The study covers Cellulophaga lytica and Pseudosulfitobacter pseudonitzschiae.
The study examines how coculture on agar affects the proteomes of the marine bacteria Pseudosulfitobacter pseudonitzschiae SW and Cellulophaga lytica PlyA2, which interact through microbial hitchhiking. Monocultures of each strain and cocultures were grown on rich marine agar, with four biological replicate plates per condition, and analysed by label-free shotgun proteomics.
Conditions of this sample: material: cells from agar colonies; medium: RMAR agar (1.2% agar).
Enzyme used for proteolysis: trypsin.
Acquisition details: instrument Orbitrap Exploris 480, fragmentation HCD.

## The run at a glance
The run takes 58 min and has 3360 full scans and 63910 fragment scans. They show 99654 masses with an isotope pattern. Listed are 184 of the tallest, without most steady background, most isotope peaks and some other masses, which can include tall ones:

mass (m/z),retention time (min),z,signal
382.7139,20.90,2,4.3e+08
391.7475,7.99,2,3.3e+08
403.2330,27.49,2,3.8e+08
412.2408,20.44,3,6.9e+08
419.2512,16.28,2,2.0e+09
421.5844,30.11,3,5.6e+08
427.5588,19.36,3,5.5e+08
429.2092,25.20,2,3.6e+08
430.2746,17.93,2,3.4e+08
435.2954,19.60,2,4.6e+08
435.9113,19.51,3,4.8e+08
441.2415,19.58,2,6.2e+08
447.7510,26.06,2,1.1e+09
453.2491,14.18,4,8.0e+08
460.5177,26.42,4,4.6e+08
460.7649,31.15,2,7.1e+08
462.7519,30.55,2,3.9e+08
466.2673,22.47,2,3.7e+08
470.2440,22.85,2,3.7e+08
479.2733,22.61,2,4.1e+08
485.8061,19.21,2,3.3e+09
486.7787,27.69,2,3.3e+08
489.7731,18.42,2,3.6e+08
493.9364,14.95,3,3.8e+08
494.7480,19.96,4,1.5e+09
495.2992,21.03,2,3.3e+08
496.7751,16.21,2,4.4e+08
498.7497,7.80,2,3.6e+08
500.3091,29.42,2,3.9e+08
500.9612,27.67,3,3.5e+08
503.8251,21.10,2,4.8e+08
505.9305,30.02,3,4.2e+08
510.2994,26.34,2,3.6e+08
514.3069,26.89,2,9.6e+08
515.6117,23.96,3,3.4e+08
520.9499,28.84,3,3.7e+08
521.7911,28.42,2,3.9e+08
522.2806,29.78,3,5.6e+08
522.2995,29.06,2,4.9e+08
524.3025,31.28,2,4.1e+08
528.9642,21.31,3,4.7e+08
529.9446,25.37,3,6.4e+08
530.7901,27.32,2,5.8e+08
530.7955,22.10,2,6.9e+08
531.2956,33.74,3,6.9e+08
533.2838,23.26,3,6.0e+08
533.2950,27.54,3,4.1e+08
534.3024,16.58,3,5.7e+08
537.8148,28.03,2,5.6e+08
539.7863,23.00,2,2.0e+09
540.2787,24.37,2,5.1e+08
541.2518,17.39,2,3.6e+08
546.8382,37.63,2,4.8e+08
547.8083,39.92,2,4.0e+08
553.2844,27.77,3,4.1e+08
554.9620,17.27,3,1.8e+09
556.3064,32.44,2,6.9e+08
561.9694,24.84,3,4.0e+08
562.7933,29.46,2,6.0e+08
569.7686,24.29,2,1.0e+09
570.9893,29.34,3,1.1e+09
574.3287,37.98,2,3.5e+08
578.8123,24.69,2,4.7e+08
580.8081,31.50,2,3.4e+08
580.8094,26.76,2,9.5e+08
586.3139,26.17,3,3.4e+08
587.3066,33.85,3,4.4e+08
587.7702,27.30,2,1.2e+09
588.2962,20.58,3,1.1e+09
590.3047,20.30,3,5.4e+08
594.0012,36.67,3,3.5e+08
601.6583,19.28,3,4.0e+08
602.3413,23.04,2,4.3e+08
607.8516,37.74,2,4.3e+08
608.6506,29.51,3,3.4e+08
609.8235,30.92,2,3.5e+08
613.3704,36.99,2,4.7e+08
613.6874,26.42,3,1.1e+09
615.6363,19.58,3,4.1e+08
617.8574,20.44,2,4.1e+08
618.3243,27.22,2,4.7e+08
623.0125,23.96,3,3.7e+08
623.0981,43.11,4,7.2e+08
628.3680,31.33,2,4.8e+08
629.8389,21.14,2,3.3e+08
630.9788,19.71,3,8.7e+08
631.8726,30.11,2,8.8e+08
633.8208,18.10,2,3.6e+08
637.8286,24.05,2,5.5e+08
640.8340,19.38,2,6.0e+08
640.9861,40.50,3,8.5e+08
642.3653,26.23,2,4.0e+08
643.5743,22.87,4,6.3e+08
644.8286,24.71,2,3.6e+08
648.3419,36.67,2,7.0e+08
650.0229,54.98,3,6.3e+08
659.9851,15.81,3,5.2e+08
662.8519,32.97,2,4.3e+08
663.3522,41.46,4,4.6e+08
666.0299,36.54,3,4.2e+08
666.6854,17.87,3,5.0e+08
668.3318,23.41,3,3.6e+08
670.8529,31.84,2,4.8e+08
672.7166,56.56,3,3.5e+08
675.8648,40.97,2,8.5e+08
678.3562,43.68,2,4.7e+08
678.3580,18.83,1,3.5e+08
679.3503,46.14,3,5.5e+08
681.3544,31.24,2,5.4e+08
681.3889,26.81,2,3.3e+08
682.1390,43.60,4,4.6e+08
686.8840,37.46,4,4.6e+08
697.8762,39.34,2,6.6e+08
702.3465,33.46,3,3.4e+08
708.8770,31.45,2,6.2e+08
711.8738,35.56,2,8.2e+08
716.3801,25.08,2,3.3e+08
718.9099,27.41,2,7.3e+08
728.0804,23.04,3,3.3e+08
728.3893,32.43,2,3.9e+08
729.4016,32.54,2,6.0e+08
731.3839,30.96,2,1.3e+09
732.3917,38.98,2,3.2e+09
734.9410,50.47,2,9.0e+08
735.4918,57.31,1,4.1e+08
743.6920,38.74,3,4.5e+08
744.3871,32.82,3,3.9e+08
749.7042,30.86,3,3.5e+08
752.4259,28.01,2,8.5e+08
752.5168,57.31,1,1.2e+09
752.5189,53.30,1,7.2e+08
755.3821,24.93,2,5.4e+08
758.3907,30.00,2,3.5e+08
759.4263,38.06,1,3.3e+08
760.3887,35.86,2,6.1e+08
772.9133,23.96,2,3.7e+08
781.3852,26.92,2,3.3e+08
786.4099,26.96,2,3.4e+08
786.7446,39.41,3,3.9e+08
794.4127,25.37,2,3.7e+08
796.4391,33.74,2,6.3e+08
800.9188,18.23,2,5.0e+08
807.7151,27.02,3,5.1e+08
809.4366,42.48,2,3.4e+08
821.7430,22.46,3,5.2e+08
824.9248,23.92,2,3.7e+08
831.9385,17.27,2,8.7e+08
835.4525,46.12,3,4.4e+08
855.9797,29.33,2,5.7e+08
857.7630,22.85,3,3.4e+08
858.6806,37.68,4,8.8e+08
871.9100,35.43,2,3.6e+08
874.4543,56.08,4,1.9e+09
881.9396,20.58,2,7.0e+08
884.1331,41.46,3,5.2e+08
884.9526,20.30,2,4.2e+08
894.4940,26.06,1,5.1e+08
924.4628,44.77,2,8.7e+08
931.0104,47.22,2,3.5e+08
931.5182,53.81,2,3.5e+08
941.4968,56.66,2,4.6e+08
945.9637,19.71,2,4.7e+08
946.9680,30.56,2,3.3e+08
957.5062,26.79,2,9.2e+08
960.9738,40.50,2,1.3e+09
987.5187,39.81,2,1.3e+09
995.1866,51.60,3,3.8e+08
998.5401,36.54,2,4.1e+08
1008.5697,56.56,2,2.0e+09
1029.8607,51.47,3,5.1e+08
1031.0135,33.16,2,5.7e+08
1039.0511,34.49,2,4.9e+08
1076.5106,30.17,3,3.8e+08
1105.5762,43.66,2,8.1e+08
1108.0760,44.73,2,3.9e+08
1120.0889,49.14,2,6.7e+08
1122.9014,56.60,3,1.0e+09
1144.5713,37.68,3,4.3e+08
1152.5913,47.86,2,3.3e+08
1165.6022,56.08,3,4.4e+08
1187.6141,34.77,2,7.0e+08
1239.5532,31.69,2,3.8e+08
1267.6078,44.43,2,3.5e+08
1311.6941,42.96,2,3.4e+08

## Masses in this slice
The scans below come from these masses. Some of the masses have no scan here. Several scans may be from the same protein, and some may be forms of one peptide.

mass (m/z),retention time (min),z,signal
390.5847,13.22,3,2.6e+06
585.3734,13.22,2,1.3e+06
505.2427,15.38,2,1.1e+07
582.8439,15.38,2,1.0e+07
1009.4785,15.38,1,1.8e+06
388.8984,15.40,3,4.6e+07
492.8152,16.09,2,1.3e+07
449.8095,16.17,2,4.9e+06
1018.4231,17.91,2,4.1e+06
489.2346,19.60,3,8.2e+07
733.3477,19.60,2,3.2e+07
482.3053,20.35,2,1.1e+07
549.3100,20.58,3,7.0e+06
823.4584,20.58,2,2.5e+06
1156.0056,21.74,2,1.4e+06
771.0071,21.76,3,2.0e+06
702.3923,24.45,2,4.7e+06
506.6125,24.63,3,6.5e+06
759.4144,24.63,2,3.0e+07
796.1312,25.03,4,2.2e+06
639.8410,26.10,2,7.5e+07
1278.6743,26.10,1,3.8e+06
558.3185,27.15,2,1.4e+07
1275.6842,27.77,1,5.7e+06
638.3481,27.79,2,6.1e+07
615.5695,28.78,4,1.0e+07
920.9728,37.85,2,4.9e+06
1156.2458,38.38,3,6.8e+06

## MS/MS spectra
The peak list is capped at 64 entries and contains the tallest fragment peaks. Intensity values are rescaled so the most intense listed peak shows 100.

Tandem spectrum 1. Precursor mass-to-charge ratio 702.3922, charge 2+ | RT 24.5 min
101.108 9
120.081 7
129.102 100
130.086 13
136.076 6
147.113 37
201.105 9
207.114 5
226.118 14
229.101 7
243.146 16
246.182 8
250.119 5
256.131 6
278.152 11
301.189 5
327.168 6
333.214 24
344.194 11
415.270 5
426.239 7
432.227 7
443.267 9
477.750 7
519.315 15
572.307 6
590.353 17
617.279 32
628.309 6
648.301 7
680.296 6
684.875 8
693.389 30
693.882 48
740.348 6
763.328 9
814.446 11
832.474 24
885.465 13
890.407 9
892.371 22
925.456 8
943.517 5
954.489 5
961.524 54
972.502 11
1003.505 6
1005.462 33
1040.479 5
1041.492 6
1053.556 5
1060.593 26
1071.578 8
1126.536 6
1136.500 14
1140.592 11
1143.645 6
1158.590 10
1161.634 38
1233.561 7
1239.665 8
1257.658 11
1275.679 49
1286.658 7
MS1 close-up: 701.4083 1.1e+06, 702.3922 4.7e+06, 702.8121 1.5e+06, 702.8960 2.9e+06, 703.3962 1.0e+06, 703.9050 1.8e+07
Assigned peaks:
101.108	a1
129.102	y1-H2O
130.086	y1-NH3
147.113	y1
226.118	b2-NH3
243.146	b2
246.182	y2
327.168	b3-NH3
333.214	y3
344.194	b3
415.270	a4
426.239	b4-NH3
443.267	b4
477.750	b9-H2O(2+)
519.315	y5
572.307	b5
590.353	y6
693.389	parent-H2O(2+)
693.882	parent-NH3(2+)
814.446	b7
832.474	y8
885.465	b8
943.517	y9-H2O
954.489	b9-H2O
961.524	y9
972.502	b9
1053.556	b10-H2O
1060.593	y10
1071.578	b10
1140.592	b11-H2O
1143.645	y11-H2O
1158.590	b11
1161.634	y11
1239.665	b12-H2O
1257.658	b12
1275.679	y12
Proposed peptides:
* KNTVEELASVSVK | 0.99
Protein: Type I phosphodiesterase/nucleotide pyrophosphatase (Celly_2080, F0REC6)

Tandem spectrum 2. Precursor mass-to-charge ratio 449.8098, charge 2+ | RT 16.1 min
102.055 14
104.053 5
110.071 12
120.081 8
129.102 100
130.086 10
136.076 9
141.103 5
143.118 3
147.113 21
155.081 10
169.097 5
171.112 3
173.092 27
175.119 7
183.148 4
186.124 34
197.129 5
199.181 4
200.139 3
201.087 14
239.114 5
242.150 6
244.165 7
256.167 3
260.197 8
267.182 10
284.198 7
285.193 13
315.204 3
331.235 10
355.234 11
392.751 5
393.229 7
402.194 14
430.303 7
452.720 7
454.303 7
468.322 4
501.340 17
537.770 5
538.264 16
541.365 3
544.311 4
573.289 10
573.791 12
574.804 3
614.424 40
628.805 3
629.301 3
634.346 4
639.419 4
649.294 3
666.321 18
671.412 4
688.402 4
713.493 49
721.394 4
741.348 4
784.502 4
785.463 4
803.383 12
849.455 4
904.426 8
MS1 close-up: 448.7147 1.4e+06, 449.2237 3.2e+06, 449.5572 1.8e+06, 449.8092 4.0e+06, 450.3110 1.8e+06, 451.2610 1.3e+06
Assigned peaks:
129.102	y1-H2O
130.086	y1-NH3
147.113	y1
169.097	b2-NH3
186.124	b2
242.150	internal-AVA
260.197	y2
267.182	b3-H2O
284.198	internal-VIA
285.193	b3
331.235	y3
355.234	internal-IAVA
430.303	y4
501.340	y5
614.424	y6
639.419	b7
713.493	y7
Proposed peptides:
* GKVIAVAIK | 0.99
Protein: Type I phosphodiesterase/nucleotide pyrophosphatase (Celly_2080, F0REC6)

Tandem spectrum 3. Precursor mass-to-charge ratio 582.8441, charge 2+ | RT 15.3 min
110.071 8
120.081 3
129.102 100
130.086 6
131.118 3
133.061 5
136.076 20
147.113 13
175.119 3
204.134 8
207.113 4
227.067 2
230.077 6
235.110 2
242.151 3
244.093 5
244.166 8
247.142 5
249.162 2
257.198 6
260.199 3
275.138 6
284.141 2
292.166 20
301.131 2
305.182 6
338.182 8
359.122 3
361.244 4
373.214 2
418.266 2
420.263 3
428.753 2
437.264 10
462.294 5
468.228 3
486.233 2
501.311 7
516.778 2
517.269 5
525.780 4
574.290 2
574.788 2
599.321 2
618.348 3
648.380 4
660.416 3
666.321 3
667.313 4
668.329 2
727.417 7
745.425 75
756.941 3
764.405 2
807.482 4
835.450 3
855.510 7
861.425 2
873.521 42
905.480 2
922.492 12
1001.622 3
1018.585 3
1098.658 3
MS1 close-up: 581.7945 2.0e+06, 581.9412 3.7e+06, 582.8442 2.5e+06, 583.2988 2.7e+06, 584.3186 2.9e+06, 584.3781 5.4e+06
Assigned peaks:
129.102	y1-H2O
130.086	y1-NH3
136.076	Y immonium
147.113	y1
257.198	internal-KK
260.199	y2
275.138	b2-NH3
284.141	internal-PW
292.166	b2
361.244	y3
373.214	y6(2+)
420.263	b3
428.753	y7-NH3(2+)
437.264	y7(2+)
462.294	y4
486.233	internal-PWTT
501.311	y8(2+)
599.321	internal-PWTTL
648.380	y5
727.417	y6-H2O
745.425	y6
855.510	y7-H2O
873.521	y7
905.480	b7
1001.622	y8
1018.585	b8
Proposed peptides:
* YKKPWTTLK | 0.99
Protein: Type I phosphodiesterase/nucleotide pyrophosphatase (Celly_2080, F0REC6)

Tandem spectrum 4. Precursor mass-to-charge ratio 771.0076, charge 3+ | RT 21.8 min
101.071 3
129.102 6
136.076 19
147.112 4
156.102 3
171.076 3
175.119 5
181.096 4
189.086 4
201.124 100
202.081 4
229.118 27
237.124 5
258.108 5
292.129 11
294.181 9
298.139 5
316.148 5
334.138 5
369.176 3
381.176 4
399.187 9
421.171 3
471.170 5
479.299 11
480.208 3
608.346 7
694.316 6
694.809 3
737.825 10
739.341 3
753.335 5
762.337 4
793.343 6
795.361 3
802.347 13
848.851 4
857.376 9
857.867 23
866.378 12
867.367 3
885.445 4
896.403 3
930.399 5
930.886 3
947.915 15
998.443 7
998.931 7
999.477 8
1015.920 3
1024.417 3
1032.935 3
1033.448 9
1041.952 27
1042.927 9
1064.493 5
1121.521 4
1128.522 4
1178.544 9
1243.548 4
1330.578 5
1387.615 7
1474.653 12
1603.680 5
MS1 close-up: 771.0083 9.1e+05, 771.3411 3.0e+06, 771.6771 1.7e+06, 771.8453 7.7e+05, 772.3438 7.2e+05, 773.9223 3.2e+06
Assigned peaks:
101.071	Q immonium
129.102	y1-H2O
136.076	Y immonium
147.112	y1
171.076	internal-ST-H2O
189.086	internal-ST
201.124	a2
229.118	b2
258.108	internal-QE
292.129	internal-YQ
294.181	y2
298.139	b3-H2O
316.148	b3
399.187	b4-H2O
421.171	internal-YQE
479.299	y4
480.208	internal-STYQ
608.346	y5
694.316	y12(2+)
737.825	y13(2+)
793.343	y14-H2O(2+)
802.347	y14(2+)
857.376	y15-H2O(2+)
857.867	y15-NH3(2+)
866.378	y15(2+)
885.445	y7
947.915	y16(2+)
998.443	y17(2+)
999.477	y8
1032.935	y18-H2O(2+)
1033.448	y18-NH3(2+)
1041.952	y18(2+)
1128.522	y9
1243.548	y10
1330.578	y11
1387.615	y12
1474.653	y13
1603.680	y14
Proposed peptides:
* DISTYQESGSDENNYEGKFK | 0.99
Protein: Type I phosphodiesterase/nucleotide pyrophosphatase (Celly_2080, F0REC6)

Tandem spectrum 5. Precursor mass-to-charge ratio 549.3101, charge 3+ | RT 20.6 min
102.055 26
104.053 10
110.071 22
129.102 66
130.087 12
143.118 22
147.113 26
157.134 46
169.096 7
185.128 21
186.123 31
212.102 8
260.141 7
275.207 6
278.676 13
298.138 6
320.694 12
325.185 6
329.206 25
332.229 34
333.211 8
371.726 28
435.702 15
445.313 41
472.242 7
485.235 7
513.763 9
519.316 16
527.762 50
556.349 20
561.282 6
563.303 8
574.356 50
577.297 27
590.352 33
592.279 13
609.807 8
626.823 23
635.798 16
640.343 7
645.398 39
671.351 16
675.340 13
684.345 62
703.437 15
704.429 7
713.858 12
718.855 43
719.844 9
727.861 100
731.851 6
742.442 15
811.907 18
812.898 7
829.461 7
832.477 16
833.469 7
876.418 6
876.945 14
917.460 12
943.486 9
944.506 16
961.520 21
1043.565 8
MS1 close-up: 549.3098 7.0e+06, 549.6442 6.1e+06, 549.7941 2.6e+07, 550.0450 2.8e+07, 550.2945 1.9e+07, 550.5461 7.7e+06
Against scan 1, the neutral mass is about 242.14 Da heavier. Recurring here: scan 1's y1, y3, y5, y6, y8 and y9.
Assigned peaks:
102.055	E immonium
129.102	y1-H2O
130.087	y1-NH3
147.113	y1
186.123	b3(2+)
333.211	y3
472.242	b8(2+)
519.316	y5
590.352	y6
703.437	y7
832.477	y8
943.486	b8
961.520	y9
1043.565	y10-NH3
Proposed peptides:
* KNKNTVEELASVSVK | 0.99
Protein: Type I phosphodiesterase/nucleotide pyrophosphatase (Celly_2080, F0REC6)

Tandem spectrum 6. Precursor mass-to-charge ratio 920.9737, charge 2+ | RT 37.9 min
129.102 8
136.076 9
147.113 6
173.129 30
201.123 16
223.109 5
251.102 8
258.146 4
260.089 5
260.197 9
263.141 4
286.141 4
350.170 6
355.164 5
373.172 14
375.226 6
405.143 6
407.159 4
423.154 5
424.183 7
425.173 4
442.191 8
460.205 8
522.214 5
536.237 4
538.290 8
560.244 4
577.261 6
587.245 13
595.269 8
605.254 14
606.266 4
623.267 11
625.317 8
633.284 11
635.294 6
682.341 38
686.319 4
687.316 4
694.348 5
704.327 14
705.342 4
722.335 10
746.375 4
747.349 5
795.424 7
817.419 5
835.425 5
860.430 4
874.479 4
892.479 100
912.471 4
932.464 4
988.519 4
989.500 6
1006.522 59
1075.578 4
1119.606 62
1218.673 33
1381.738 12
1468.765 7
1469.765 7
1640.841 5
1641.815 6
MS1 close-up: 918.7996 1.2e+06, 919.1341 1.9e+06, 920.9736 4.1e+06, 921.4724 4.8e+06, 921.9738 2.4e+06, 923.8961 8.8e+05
Assigned peaks:
129.102	y1-H2O
136.076	Y immonium
147.113	y1
173.129	a2
201.123	b2
223.109	internal-SY-CO
251.102	internal-SY
258.146	b3
260.089	internal-GDS
260.197	y2
263.141	internal-YV
286.141	internal-LGD
350.170	internal-SYV
355.164	b4-H2O
373.172	b4
375.226	y3
423.154	internal-GDSY
442.191	b5-H2O
460.205	b5
538.290	y4
595.269	a6
605.254	b6-H2O
623.267	b6
625.317	y5
633.284	internal-PIGSYD
682.341	y6
704.327	b7-H2O
722.335	b7
795.424	y7
835.425	b8
892.479	y8
988.519	y9-H2O
989.500	y9-NH3
1006.522	y9
1119.606	y10
1218.673	y11
1381.738	y12
1468.765	y13
1469.765	y13 iso1
Proposed peptides:
* SLGDSYVLNPIGSYDLK | 0.99
Protein: Carboxypeptidase-like regulatory domain-containing protein (Celly_0485, F0R9J8)

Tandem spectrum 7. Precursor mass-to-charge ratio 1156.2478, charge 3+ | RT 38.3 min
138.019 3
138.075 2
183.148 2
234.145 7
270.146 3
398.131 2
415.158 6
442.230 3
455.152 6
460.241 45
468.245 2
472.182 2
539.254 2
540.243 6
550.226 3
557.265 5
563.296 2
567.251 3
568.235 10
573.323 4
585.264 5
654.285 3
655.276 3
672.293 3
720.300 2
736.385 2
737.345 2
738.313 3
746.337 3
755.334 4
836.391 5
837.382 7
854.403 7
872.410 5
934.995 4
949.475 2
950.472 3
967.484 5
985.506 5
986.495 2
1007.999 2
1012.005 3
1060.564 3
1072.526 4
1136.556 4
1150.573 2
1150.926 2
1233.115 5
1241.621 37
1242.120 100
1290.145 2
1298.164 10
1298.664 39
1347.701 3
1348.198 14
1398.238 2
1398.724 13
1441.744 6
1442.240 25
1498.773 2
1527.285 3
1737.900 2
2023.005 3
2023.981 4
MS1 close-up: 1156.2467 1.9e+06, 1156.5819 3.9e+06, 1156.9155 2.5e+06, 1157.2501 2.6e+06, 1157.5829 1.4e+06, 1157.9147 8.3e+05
Assigned peaks: none
Proposed peptides: unknown

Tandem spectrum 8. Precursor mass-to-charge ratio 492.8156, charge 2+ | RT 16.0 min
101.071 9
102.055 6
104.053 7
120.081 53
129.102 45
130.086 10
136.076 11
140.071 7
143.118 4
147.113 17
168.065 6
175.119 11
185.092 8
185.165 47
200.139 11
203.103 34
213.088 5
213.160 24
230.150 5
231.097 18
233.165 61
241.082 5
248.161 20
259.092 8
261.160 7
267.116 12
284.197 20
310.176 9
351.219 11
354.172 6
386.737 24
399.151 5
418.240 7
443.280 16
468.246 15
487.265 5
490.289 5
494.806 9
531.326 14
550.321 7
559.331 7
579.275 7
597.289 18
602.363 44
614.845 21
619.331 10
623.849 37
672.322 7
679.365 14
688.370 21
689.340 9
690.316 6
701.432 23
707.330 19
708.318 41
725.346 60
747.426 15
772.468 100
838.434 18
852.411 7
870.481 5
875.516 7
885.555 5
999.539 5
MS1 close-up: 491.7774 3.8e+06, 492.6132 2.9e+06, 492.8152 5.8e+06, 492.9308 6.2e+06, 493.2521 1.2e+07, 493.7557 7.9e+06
Assigned peaks:
175.119	y1
185.165	a2
213.160	b2
284.197	b3
351.219	y6(2+)
386.737	y7(2+)
418.240	y3
443.280	y8(2+)
531.326	y4
602.363	y5
701.432	y6
772.468	y7
885.555	y8
Proposed peptides:
* VIAVAIKDR | 0.99
Protein: Type I phosphodiesterase/nucleotide pyrophosphatase (Celly_2080, F0REC6)
Likely co-fragmented peptide: FIQEGTYK, charge 2, m/z 493.25; its peaks: y1 147.113, b2 261.160, y2 310.176, y4 468.246, y5 597.289, y6 725.346, y7 838.434

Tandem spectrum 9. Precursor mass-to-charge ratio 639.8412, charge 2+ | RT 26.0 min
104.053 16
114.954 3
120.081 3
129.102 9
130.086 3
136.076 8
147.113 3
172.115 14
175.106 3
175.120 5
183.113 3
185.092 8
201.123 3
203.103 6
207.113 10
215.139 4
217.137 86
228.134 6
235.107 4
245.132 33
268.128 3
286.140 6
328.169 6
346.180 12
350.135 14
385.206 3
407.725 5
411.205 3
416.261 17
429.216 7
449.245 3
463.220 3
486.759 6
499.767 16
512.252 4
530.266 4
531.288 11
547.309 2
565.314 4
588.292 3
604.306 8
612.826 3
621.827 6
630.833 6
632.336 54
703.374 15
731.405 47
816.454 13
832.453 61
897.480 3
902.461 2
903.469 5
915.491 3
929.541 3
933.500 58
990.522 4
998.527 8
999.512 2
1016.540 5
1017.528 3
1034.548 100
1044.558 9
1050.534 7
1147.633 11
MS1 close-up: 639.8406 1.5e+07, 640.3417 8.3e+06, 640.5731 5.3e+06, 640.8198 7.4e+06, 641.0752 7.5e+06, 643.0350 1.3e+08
Assigned peaks:
104.053	M immonium
175.106	internal-TT-CO
175.120	y1
183.113	internal-TV-H2O
185.092	internal-TT-H2O
201.123	internal-TV
203.103	internal-TT
215.139	internal-LT
217.137	a2
245.132	b2
328.169	b3-H2O
346.180	b3
407.725	y7-H2O(2+)
416.261	y3
429.216	b4-H2O
530.266	b5-H2O
531.288	y4
565.314	y10-H2O(2+)
630.833	parent-H2O(2+)
632.336	y5
731.405	y6
832.453	y7
915.491	y8-H2O
933.500	y8
1016.540	y9-H2O
1017.528	y9-NH3
1034.548	y9
1147.633	y10
Proposed peptides:
* MLTTTVTDQLR | 0.99
Protein: Type I phosphodiesterase/nucleotide pyrophosphatase (Celly_2080, F0REC6)

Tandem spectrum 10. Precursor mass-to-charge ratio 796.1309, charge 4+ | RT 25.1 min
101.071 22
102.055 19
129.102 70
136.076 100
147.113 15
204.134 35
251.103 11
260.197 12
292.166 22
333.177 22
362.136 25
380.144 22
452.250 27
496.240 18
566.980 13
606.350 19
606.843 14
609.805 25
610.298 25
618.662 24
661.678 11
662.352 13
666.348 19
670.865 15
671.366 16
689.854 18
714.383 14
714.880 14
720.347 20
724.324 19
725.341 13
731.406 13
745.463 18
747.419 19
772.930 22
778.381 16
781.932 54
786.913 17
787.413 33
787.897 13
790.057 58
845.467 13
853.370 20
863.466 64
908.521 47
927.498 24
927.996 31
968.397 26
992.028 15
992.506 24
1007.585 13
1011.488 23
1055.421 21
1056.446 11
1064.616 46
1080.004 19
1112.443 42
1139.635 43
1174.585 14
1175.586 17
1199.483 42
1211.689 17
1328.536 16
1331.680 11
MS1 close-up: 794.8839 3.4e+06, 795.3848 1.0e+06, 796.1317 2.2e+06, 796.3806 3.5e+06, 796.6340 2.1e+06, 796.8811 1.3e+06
Assigned peaks:
101.071	Q immonium
102.055	E immonium
129.102	y1-H2O
136.076	Y immonium
147.113	y1
204.134	y2
292.166	b2
333.177	y3
496.240	y4
618.662	b15(3+)
661.678	b16(3+)
724.324	y6
731.406	b12(2+)
772.930	b13-H2O(2+)
781.932	b13(2+)
787.413	b6-NH3
853.370	y7
863.466	b14(2+)
927.498	b15(2+)
927.996	b15(2+) iso1
968.397	y8
1055.421	y9
1112.443	y10
1199.483	y11
1328.536	y12
Proposed peptides:
* YKKPWTTLKDISTYQESGSDENNYEGK | 0.99
Protein: Type I phosphodiesterase/nucleotide pyrophosphatase (Celly_2080, F0REC6)

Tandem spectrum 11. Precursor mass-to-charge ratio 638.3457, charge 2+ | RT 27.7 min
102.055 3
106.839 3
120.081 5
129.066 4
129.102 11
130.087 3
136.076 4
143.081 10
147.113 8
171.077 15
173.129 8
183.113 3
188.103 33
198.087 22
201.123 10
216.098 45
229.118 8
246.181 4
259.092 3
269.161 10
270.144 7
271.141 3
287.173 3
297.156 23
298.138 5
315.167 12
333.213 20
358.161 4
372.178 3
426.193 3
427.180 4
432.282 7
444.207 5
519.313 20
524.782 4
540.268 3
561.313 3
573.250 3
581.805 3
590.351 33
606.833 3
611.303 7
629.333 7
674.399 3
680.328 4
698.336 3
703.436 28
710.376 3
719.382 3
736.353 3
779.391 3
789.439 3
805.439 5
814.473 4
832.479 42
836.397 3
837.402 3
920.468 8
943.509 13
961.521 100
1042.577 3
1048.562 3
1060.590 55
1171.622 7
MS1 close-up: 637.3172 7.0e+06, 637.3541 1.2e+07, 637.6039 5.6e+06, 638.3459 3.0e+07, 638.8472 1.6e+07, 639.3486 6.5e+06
Against scan 1, this peptide measures about 128.09 Da lighter. Shared peaks include that scan's y1, y2, y3, y5, y6, y8, y9 and y10. Moved by the same mass: scan 1's b3 to 216.098 (b2 here), b4 to 315.167 (b3 here), b5 to 444.207 (b4 here).
Assigned peaks:
102.055	E immonium
129.102	y1-H2O
130.087	y1-NH3
147.113	y1
173.129	internal-TV-CO
183.113	internal-TV-H2O
188.103	a2
198.087	b2-H2O
201.123	internal-TV
216.098	b2
229.118	internal-VE
246.181	y2
259.092	internal-EE
287.173	a3
297.156	b3-H2O
298.138	b3-NH3
315.167	b3
333.213	y3
358.161	internal-VEE
372.178	internal-EEL
427.180	b4-NH3
432.282	y4
444.207	b4
519.313	y5
573.250	b5
590.351	y6
629.333	parent-H2O(2+)
703.436	y7
814.473	y8-H2O
832.479	y8
943.509	y9-H2O
961.521	y9
1042.577	y10-H2O
1060.590	y10
Proposed peptides:
* NTVEELASVSVK | 0.99
Protein: Type I phosphodiesterase/nucleotide pyrophosphatase (Celly_2080, F0REC6)

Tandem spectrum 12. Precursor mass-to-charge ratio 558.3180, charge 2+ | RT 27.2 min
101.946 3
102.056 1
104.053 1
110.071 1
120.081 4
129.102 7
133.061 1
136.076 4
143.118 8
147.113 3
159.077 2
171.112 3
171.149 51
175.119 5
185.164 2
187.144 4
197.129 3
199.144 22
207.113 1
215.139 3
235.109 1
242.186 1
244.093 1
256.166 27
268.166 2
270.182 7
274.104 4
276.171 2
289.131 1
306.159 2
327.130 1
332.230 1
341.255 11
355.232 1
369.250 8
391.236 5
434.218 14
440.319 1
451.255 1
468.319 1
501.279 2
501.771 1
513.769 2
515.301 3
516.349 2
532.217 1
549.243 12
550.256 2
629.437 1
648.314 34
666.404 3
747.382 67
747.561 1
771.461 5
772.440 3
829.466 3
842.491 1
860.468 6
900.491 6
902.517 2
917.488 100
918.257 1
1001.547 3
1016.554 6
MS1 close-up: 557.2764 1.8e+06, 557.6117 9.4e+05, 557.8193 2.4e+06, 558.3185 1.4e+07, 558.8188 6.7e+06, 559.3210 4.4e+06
Assigned peaks:
104.053	M immonium
143.118	internal-GI-CO
171.112	internal-GI
171.149	a2
175.119	y1
199.144	b2
244.093	internal-DQ
256.166	b3
270.182	internal-VGI
289.131	y2-NH3
306.159	y2
341.255	a4
369.250	b4
434.218	y3
468.319	b5
532.217	y4-NH3
549.243	y4
648.314	y5
747.382	y6
860.468	y7
917.488	y8
1016.554	y9
Proposed peptides:
* VVGIVVDQMR | 0.99
Protein: Type I phosphodiesterase/nucleotide pyrophosphatase (Celly_2080, F0REC6)

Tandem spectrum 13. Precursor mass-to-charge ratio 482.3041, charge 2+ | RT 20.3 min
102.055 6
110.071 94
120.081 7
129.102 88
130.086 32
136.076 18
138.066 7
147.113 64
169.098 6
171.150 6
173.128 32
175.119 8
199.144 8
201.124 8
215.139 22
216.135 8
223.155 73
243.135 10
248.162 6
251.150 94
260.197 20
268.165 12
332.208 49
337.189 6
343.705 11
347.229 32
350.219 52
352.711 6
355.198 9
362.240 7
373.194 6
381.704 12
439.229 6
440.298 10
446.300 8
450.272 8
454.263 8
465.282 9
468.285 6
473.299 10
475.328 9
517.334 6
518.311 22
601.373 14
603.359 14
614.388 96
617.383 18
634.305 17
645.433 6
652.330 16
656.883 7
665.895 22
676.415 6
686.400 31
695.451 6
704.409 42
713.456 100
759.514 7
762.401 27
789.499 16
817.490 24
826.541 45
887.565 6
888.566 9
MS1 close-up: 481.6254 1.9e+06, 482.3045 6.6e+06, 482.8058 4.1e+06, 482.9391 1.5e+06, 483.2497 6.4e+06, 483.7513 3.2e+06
Assigned peaks:
110.071	H immonium
129.102	y1-H2O
130.086	y1-NH3
147.113	y1
169.098	internal-PA
173.128	internal-SL-CO
201.124	internal-SL
215.139	y4-NH3(2+)
223.155	a2
251.150	b2
260.197	y2
268.165	internal-VPA
332.208	b3-H2O
343.705	b7-H2O(2+)
347.229	y3
350.219	b3
352.711	b7(2+)
355.198	internal-PAVS
446.300	y4
468.285	internal-PAVSL
473.299	parent-H2O(2+)
517.334	y5
518.311	b5
614.388	y6
617.383	b6
676.415	a7
686.400	b7-H2O
695.451	y7-H2O
704.409	b7
713.456	y7
789.499	a8
817.490	b8
826.541	y8
Proposed peptides:
* HLVPAVSLK | 0.99
Protein: Carboxypeptidase-like regulatory domain-containing protein (Celly_0485, F0R9J8)

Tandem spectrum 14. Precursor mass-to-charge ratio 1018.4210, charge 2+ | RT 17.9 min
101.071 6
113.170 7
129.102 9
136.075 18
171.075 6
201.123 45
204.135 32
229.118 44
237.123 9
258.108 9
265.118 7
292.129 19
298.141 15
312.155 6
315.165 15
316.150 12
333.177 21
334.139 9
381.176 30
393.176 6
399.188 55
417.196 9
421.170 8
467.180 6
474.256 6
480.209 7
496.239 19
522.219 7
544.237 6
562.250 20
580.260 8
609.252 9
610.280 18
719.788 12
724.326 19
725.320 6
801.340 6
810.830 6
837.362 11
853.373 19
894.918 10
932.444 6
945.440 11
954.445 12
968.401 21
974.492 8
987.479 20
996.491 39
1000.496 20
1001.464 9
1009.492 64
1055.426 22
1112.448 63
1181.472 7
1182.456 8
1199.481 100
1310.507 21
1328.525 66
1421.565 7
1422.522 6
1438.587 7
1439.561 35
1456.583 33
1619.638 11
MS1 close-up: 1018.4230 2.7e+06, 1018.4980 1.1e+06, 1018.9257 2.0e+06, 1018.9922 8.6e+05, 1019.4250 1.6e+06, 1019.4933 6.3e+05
Relative to scan 4, the neutral mass is about 275.17 Da lighter. Recurring here: that scan's b2 and b3. Shifted by that mass: that scan's y5 to 333.177 (y3 here), y7 to 610.280 (y5 here), y11 to 1055.426 (y9 here), y12 to 1112.448 (y10 here), y13 to 1199.481 (y11 here).
Assigned peaks:
101.071	Q immonium
129.102	y1-H2O
136.075	Y immonium
201.123	a2
204.135	y2
229.118	b2
237.123	internal-TY-CO
258.108	internal-QE
265.118	internal-TY
292.129	internal-YQ
298.141	b3-H2O
315.165	y3-H2O
316.150	b3
333.177	y3
393.176	internal-TYQ
399.188	b4-H2O
417.196	b4
421.170	internal-YQE
480.209	internal-STYQ
496.239	y4
522.219	internal-TYQE
562.250	b5-H2O
580.260	b5
610.280	y5
719.788	y13-H2O(2+)
724.326	y6
837.362	b7
853.373	y7
968.401	y8
1055.426	y9
1112.448	y10
1181.472	y11-H2O
1182.456	y11-NH3
1199.481	y11
1310.507	y12-H2O
1328.525	y12
1439.561	y13-NH3
1456.583	y13
1619.638	y14
Proposed peptides:
* DISTYQESGSDENNYEGK | 0.99
Protein: Type I phosphodiesterase/nucleotide pyrophosphatase (Celly_2080, F0REC6)

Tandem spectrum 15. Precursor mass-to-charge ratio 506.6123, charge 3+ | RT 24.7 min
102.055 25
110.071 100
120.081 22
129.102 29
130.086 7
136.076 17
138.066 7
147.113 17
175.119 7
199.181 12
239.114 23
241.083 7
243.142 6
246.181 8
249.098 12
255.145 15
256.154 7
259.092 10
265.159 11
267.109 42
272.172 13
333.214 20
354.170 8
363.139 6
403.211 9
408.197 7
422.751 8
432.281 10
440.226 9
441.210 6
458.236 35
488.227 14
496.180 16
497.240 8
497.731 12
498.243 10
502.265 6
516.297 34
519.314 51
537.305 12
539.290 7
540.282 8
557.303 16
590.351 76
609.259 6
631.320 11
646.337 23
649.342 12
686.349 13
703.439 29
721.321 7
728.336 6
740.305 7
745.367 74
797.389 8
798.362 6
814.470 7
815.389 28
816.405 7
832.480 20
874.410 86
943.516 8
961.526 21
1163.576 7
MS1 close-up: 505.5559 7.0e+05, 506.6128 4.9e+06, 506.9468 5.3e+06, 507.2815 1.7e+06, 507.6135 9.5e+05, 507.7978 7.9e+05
Compared with scan 1, this peptide measures about 114.05 Da heavier. Recurring here: scan 1's y1, y2, y3, y5, y6, y8 and y9. Moved by the same mass: scan 1's b3 to 458.236 (b4 here), b4 to 557.303 (b5 here), b5 to 686.349 (b6 here).
Assigned peaks:
102.055	E immonium
129.102	y1-H2O
130.086	y1-NH3
147.113	y1
243.142	b2
246.181	y2
333.214	y3
408.197	b7(2+)
432.281	y4
440.226	b4-H2O
441.210	b4-NH3
458.236	b4
519.314	y5
539.290	b5-H2O
540.282	b5-NH3
557.303	b5
590.351	y6
686.349	b6
703.439	y7
797.389	b7-H2O
798.362	b7-NH3
814.470	y8-H2O
815.389	b7
832.480	y8
943.516	y9-H2O
961.526	y9
Proposed peptides:
* NKNTVEELASVSVK | 0.99
Protein: Type I phosphodiesterase/nucleotide pyrophosphatase (Celly_2080, F0REC6)

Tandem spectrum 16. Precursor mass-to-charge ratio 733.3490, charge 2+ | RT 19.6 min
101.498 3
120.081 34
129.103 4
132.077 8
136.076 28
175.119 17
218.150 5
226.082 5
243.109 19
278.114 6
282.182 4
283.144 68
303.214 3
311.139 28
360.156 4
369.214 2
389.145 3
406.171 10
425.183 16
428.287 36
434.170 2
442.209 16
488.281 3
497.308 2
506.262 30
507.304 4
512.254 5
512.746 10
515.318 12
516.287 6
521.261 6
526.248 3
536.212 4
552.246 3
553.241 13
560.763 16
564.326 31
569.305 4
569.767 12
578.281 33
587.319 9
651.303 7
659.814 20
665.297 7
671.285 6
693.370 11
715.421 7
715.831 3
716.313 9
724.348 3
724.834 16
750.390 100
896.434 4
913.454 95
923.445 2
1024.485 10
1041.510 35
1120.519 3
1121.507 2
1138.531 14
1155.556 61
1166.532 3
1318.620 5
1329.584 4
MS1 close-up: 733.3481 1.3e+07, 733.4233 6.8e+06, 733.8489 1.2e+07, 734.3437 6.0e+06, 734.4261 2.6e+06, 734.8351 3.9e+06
Assigned peaks:
120.081	F immonium
136.076	Y immonium
175.119	y1
243.109	internal-NQ
278.114	internal-YN
283.144	a2
303.214	y2
311.139	b2
406.171	internal-YNQ
425.183	b3
507.304	y4
512.254	y9-H2O(2+)
512.746	y9-NH3(2+)
521.261	y9(2+)
536.212	b4-NH3
553.241	b4
564.326	y5
569.767	y10-NH3(2+)
578.281	y10(2+)
651.303	y11-NH3(2+)
659.814	y11(2+)
693.370	y6
724.348	parent-H2O(2+)
724.834	parent-NH3(2+)
750.390	y7
896.434	y8-NH3
913.454	y8
1024.485	y9-NH3
1041.510	y9
1138.531	y10-NH3
1155.556	y10
1318.620	y11
Proposed peptides:
* FYNQYGEGGFKR | 0.99
Protein: Type I phosphodiesterase/nucleotide pyrophosphatase (Celly_2080, F0REC6)

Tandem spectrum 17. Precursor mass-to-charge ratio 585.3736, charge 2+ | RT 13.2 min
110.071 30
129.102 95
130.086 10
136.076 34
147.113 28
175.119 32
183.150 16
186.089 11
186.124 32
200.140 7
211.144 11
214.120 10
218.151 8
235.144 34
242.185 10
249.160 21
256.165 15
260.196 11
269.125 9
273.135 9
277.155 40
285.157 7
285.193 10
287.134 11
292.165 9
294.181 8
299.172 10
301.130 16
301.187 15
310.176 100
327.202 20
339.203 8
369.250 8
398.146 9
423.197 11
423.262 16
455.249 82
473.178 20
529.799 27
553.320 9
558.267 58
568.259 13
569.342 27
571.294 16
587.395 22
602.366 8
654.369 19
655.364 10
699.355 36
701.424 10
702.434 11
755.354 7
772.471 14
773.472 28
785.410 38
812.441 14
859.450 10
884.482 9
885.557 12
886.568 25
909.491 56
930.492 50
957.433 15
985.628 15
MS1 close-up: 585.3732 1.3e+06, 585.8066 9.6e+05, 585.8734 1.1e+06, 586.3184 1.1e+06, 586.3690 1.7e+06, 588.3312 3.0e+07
Compared with scan 8, the neutral mass is about 185.12 Da heavier. Shared peaks include scan 8's y1, y5, y6, y7 and y8.
Assigned peaks:
175.119	y1
186.124	b2
285.193	b3
602.366	y5
701.424	y6
772.471	y7
885.557	y8
Proposed peptides:
* GKVIAVAIKDR | 0.85
* none of these | 0.15
Protein: Type I phosphodiesterase/nucleotide pyrophosphatase (Celly_2080, F0REC6)

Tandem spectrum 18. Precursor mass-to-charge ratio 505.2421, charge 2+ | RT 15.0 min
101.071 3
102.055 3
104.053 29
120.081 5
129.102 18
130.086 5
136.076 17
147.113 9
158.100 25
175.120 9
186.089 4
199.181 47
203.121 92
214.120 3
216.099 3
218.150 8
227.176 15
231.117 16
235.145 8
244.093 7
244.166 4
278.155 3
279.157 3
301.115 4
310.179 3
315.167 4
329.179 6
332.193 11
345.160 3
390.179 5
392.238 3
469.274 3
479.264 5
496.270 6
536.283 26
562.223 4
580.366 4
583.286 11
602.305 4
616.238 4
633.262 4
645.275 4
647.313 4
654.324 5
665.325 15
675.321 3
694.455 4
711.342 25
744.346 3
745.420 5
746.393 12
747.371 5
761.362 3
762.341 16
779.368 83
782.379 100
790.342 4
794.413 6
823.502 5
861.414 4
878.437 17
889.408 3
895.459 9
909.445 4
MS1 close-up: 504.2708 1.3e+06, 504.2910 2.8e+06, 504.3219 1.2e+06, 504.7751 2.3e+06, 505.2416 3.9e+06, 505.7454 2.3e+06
Assigned peaks:
102.055	E immonium
104.053	M immonium
120.081	F immonium
129.102	y1-H2O
130.086	y1-NH3
147.113	y1
186.089	internal-NA
203.121	a2
214.120	internal-VN
216.099	internal-NE-CO
218.150	y2
231.117	b2
244.093	internal-NE
301.115	internal-NEG
315.167	y3-NH3
332.193	y3
345.160	b3
390.179	internal-GFNA
479.264	y4
536.283	y5
647.313	y6-H2O
665.325	y6
761.362	y7-H2O
762.341	y7-NH3
779.368	y7
861.414	y8-NH3
878.437	y8
Proposed peptides:
* MVNEGFNAK | 0.99
Protein: Type I phosphodiesterase/nucleotide pyrophosphatase (Celly_2080, F0REC6)

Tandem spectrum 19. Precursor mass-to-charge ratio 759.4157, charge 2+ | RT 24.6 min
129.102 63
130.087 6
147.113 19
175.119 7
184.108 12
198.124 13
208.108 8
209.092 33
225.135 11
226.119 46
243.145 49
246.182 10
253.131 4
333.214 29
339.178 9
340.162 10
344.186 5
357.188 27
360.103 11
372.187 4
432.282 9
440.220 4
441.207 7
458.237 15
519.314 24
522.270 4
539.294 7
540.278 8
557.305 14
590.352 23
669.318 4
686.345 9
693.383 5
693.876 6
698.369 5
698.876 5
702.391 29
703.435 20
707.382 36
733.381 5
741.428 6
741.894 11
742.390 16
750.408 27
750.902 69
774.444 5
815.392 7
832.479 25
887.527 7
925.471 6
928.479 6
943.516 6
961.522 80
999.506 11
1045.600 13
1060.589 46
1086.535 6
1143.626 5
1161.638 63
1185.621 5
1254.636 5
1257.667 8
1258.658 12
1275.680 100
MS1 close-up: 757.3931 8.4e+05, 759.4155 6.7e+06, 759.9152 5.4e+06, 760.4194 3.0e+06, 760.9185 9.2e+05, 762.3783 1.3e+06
Same neutral mass as scan 15, in a different charge state and at about the same time. Recurring here: scan 15's y2, y3, y4, y5, y6, y7, y8 and y9.
Assigned peaks:
129.102	y1-H2O
130.087	y1-NH3
147.113	y1
225.135	b2-H2O
226.119	b2-NH3
243.145	b2
246.182	y2
333.214	y3
339.178	b3-H2O
340.162	b3-NH3
357.188	b3
432.282	y4
441.207	b4-NH3
458.237	b4
519.314	y5
539.294	b5-H2O
540.278	b5-NH3
557.305	b5
590.352	y6
669.318	b6-NH3
686.345	b6
693.383	y13-H2O(2+)
693.876	y13-NH3(2+)
702.391	y13(2+)
703.435	y7
750.408	parent-H2O(2+)
750.902	parent-NH3(2+)
815.392	b7
832.479	y8
928.479	b8
943.516	y9-H2O
961.522	y9
999.506	b9
1060.589	y10
1086.535	b10
1143.626	y11-H2O
1161.638	y11
1185.621	b11
1254.636	b12-H2O
1257.667	y12-H2O
1258.658	y12-NH3
1275.680	y12
Proposed peptides:
* NKNTVEELASVSVK | 0.99
Protein: Type I phosphodiesterase/nucleotide pyrophosphatase (Celly_2080, F0REC6)

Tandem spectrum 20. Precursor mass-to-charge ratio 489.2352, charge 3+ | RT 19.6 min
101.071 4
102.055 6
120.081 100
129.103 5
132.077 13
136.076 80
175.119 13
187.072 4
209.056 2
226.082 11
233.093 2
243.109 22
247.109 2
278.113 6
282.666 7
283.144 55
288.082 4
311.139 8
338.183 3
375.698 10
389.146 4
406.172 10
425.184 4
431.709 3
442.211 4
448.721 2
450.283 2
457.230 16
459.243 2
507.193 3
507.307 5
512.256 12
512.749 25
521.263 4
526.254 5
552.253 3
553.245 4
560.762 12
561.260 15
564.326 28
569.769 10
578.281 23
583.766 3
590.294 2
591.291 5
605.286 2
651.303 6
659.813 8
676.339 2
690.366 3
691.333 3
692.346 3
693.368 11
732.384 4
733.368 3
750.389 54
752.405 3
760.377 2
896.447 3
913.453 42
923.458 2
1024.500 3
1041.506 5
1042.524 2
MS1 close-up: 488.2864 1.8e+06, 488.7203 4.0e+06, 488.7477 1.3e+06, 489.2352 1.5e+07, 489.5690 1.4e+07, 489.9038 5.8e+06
Same neutral mass as scan 16, at another charge and at about the same time. The peaks in common include that scan's y5, y6, y7, y8, y9, y9(2+), y10(2+) and y11(2+).
Assigned peaks:
101.071	Q immonium
102.055	E immonium
120.081	F immonium
136.076	Y immonium
175.119	y1
187.072	internal-GE
243.109	internal-NQ
278.113	internal-YN
282.666	y5(2+)
283.144	a2
311.139	b2
338.183	y6-H2O(2+)
375.698	y7(2+)
406.172	internal-YNQ
425.184	b3
448.721	y8-NH3(2+)
450.283	y3
457.230	y8(2+)
507.307	y4
512.256	y9-H2O(2+)
512.749	y9-NH3(2+)
521.263	y9(2+)
553.245	b4
564.326	y5
569.769	y10-NH3(2+)
578.281	y10(2+)
651.303	y11-NH3(2+)
659.813	y11(2+)
676.339	y6-NH3
693.368	y6
732.384	y7-H2O
733.368	y7-NH3
750.389	y7
913.453	y8
1041.506	y9
Proposed peptides:
* FYNQYGEGGFKR | 0.99
Protein: Type I phosphodiesterase/nucleotide pyrophosphatase (Celly_2080, F0REC6)

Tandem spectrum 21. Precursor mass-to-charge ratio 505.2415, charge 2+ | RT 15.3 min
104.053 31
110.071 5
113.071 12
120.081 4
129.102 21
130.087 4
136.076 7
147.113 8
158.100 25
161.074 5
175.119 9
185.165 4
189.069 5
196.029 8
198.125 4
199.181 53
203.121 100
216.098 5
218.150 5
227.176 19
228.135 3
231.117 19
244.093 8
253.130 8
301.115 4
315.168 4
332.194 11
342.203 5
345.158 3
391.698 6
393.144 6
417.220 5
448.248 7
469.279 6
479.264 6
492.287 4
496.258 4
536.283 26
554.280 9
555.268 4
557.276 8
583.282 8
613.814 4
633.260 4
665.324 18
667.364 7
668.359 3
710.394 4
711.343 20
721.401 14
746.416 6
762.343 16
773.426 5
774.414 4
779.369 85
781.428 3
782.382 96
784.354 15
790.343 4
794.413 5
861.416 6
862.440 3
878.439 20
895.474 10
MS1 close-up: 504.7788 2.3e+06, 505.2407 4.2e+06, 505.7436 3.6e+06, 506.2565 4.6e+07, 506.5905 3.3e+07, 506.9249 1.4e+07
The same precursor as scan 18 and at about the same time. Shared peaks include that scan's y1, y2, y3, y4, y5, y6, y7 and y8.
Assigned peaks:
104.053	M immonium
120.081	F immonium
129.102	y1-H2O
130.087	y1-NH3
147.113	y1
203.121	a2
216.098	internal-NE-CO
218.150	y2
231.117	b2
244.093	internal-NE
301.115	internal-NEG
315.168	y3-NH3
332.194	y3
345.158	b3
479.264	y4
536.283	y5
665.324	y6
762.343	y7-NH3
779.369	y7
861.416	y8-NH3
878.439	y8
Proposed peptides:
* MVNEGFNAK | 0.99
Protein: Type I phosphodiesterase/nucleotide pyrophosphatase (Celly_2080, F0REC6)

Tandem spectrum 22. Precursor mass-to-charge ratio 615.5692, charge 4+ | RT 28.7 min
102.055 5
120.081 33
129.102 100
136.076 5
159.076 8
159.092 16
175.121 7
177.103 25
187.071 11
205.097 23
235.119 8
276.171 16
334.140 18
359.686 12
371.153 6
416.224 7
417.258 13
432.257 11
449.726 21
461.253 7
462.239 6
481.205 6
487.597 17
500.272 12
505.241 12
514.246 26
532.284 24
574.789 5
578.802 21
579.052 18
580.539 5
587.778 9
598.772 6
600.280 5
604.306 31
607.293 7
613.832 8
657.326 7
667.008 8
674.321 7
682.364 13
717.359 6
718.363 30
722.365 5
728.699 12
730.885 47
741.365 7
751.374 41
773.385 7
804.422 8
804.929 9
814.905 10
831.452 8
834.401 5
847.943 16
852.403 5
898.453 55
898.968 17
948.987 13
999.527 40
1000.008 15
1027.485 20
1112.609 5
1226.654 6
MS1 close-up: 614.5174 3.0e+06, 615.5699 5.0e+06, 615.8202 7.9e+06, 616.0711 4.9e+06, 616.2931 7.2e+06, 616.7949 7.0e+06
Assigned peaks:
102.055	E immonium
120.081	F immonium
159.076	internal-GE-CO
159.092	W immonium
175.121	y1
187.071	internal-GE
235.119	internal-PH
276.171	b2
359.686	y5(2+)
416.224	y6(2+)
417.258	y3
462.239	b4
487.597	y12(3+)
500.272	y8(2+)
532.284	y4
578.802	y20(4+)
579.052	y20(4+) iso1
613.832	y10(2+)
674.321	b12(2+)
682.364	y11(2+)
718.363	y5
722.365	y12-NH3(2+)
728.699	y19(3+)
730.885	y12(2+)
804.422	y13(2+)
804.929	y13(2+) iso1
814.905	b15(2+)
831.452	y6
834.401	b8-H2O
847.943	y14(2+)
852.403	b8
898.453	y15(2+)
948.987	y16(2+)
999.527	y8
1112.609	y9
1226.654	y10
Proposed peptides:
* FKGETTTSFPHNLPALWDKNR | 0.99
Protein: Type I phosphodiesterase/nucleotide pyrophosphatase (Celly_2080, F0REC6)

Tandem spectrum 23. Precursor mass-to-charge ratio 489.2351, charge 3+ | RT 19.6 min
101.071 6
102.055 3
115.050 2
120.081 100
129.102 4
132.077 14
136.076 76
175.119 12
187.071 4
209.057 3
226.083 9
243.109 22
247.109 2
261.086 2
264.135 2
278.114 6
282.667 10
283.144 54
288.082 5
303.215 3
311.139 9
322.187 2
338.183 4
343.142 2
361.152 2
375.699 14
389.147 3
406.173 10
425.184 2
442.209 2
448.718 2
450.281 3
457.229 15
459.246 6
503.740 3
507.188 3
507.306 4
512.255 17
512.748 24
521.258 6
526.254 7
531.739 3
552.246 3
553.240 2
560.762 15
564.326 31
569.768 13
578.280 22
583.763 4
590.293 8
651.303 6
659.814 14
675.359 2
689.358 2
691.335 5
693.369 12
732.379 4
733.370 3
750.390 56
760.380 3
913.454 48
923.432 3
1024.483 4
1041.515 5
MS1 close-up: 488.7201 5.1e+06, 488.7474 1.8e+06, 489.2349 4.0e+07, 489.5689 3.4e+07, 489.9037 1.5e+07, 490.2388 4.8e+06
Same neutral mass as scan 16, in a different charge state and at about the same time. Shared peaks include that scan's y5, y6, y7, y8, y9, y9(2+), y10(2+) and y11(2+).
Assigned peaks:
101.071	Q immonium
102.055	E immonium
115.050	internal-GG
120.081	F immonium
136.076	Y immonium
175.119	y1
187.071	internal-GE
243.109	internal-NQ
278.114	internal-YN
282.667	y5(2+)
283.144	a2
303.215	y2
311.139	b2
338.183	y6-H2O(2+)
375.699	y7(2+)
406.173	internal-YNQ
425.184	b3
448.718	y8-NH3(2+)
450.281	y3
457.229	y8(2+)
507.306	y4
512.255	y9-H2O(2+)
512.748	y9-NH3(2+)
521.258	y9(2+)
553.240	b4
564.326	y5
569.768	y10-NH3(2+)
578.280	y10(2+)
651.303	y11-NH3(2+)
659.814	y11(2+)
675.359	y6-H2O
693.369	y6
732.379	y7-H2O
733.370	y7-NH3
750.390	y7
913.454	y8
1024.483	y9-NH3
1041.515	y9
Proposed peptides:
* FYNQYGEGGFKR | 0.99
Protein: Type I phosphodiesterase/nucleotide pyrophosphatase (Celly_2080, F0REC6)

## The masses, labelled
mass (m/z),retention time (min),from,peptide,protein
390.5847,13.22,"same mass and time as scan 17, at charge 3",GKVIAVAIKDR,Type I phosphodiesterase/nucleotide pyrophosphatase (F0REC6)
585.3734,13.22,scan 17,GKVIAVAIKDR,Type I phosphodiesterase/nucleotide pyrophosphatase (F0REC6)
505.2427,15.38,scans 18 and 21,MVNEGFNAK,Type I phosphodiesterase/nucleotide pyrophosphatase (F0REC6)
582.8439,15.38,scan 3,YKKPWTTLK,Type I phosphodiesterase/nucleotide pyrophosphatase (F0REC6)
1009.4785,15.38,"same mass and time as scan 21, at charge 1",MVNEGFNAK,Type I phosphodiesterase/nucleotide pyrophosphatase (F0REC6)
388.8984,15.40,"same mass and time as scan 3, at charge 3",YKKPWTTLK,Type I phosphodiesterase/nucleotide pyrophosphatase (F0REC6)
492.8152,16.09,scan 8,VIAVAIKDR,Type I phosphodiesterase/nucleotide pyrophosphatase (F0REC6)
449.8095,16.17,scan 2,GKVIAVAIK,Type I phosphodiesterase/nucleotide pyrophosphatase (F0REC6)
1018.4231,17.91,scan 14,DISTYQESGSDENNYEGK,Type I phosphodiesterase/nucleotide pyrophosphatase (F0REC6)
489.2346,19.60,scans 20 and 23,FYNQYGEGGFKR,Type I phosphodiesterase/nucleotide pyrophosphatase (F0REC6)
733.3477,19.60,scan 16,FYNQYGEGGFKR,Type I phosphodiesterase/nucleotide pyrophosphatase (F0REC6)
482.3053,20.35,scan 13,HLVPAVSLK,Carboxypeptidase-like regulatory domain-containing protein (F0R9J8)
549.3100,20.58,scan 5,KNKNTVEELASVSVK,Type I phosphodiesterase/nucleotide pyrophosphatase (F0REC6)
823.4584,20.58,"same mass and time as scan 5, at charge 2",KNKNTVEELASVSVK,Type I phosphodiesterase/nucleotide pyrophosphatase (F0REC6)
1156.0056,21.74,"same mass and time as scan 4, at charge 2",DISTYQESGSDENNYEGKFK,Type I phosphodiesterase/nucleotide pyrophosphatase (F0REC6)
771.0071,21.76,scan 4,DISTYQESGSDENNYEGKFK,Type I phosphodiesterase/nucleotide pyrophosphatase (F0REC6)
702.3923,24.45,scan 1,KNTVEELASVSVK,Type I phosphodiesterase/nucleotide pyrophosphatase (F0REC6)
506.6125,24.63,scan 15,NKNTVEELASVSVK,Type I phosphodiesterase/nucleotide pyrophosphatase (F0REC6)
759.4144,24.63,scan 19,NKNTVEELASVSVK,Type I phosphodiesterase/nucleotide pyrophosphatase (F0REC6)
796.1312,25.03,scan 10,YKKPWTTLKDISTYQESGSDENNYEGK,Type I phosphodiesterase/nucleotide pyrophosphatase (F0REC6)
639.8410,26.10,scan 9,MLTTTVTDQLR,Type I phosphodiesterase/nucleotide pyrophosphatase (F0REC6)
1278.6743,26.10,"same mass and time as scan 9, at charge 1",MLTTTVTDQLR,Type I phosphodiesterase/nucleotide pyrophosphatase (F0REC6)
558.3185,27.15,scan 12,VVGIVVDQMR,Type I phosphodiesterase/nucleotide pyrophosphatase (F0REC6)
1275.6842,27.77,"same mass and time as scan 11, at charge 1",NTVEELASVSVK,Type I phosphodiesterase/nucleotide pyrophosphatase (F0REC6)
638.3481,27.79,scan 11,NTVEELASVSVK,Type I phosphodiesterase/nucleotide pyrophosphatase (F0REC6)
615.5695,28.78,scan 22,FKGETTTSFPHNLPALWDKNR,Type I phosphodiesterase/nucleotide pyrophosphatase (F0REC6)
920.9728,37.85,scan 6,SLGDSYVLNPIGSYDLK,Carboxypeptidase-like regulatory domain-containing protein (F0R9J8)
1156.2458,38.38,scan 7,unlabelled,-

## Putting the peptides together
- Scans 1, 2, 3, 4, 5, 8, 9, 10, 11, 12, 14, 15, 16, 17, 18, 19, 20, 21, 22 and 23: 16 peptides of Type I phosphodiesterase/nucleotide pyrophosphatase (Celly_2080, F0REC6). These scans cover residues 30-44, 50-59, 66-86, 154-164, 171-181 and 231-278 of its 564 residues.
- Scans 6 and 13: 2 peptides of Carboxypeptidase-like regulatory domain-containing protein (Celly_0485, F0R9J8). These scans cover residues 109-125 and 290-298 of its 304 residues.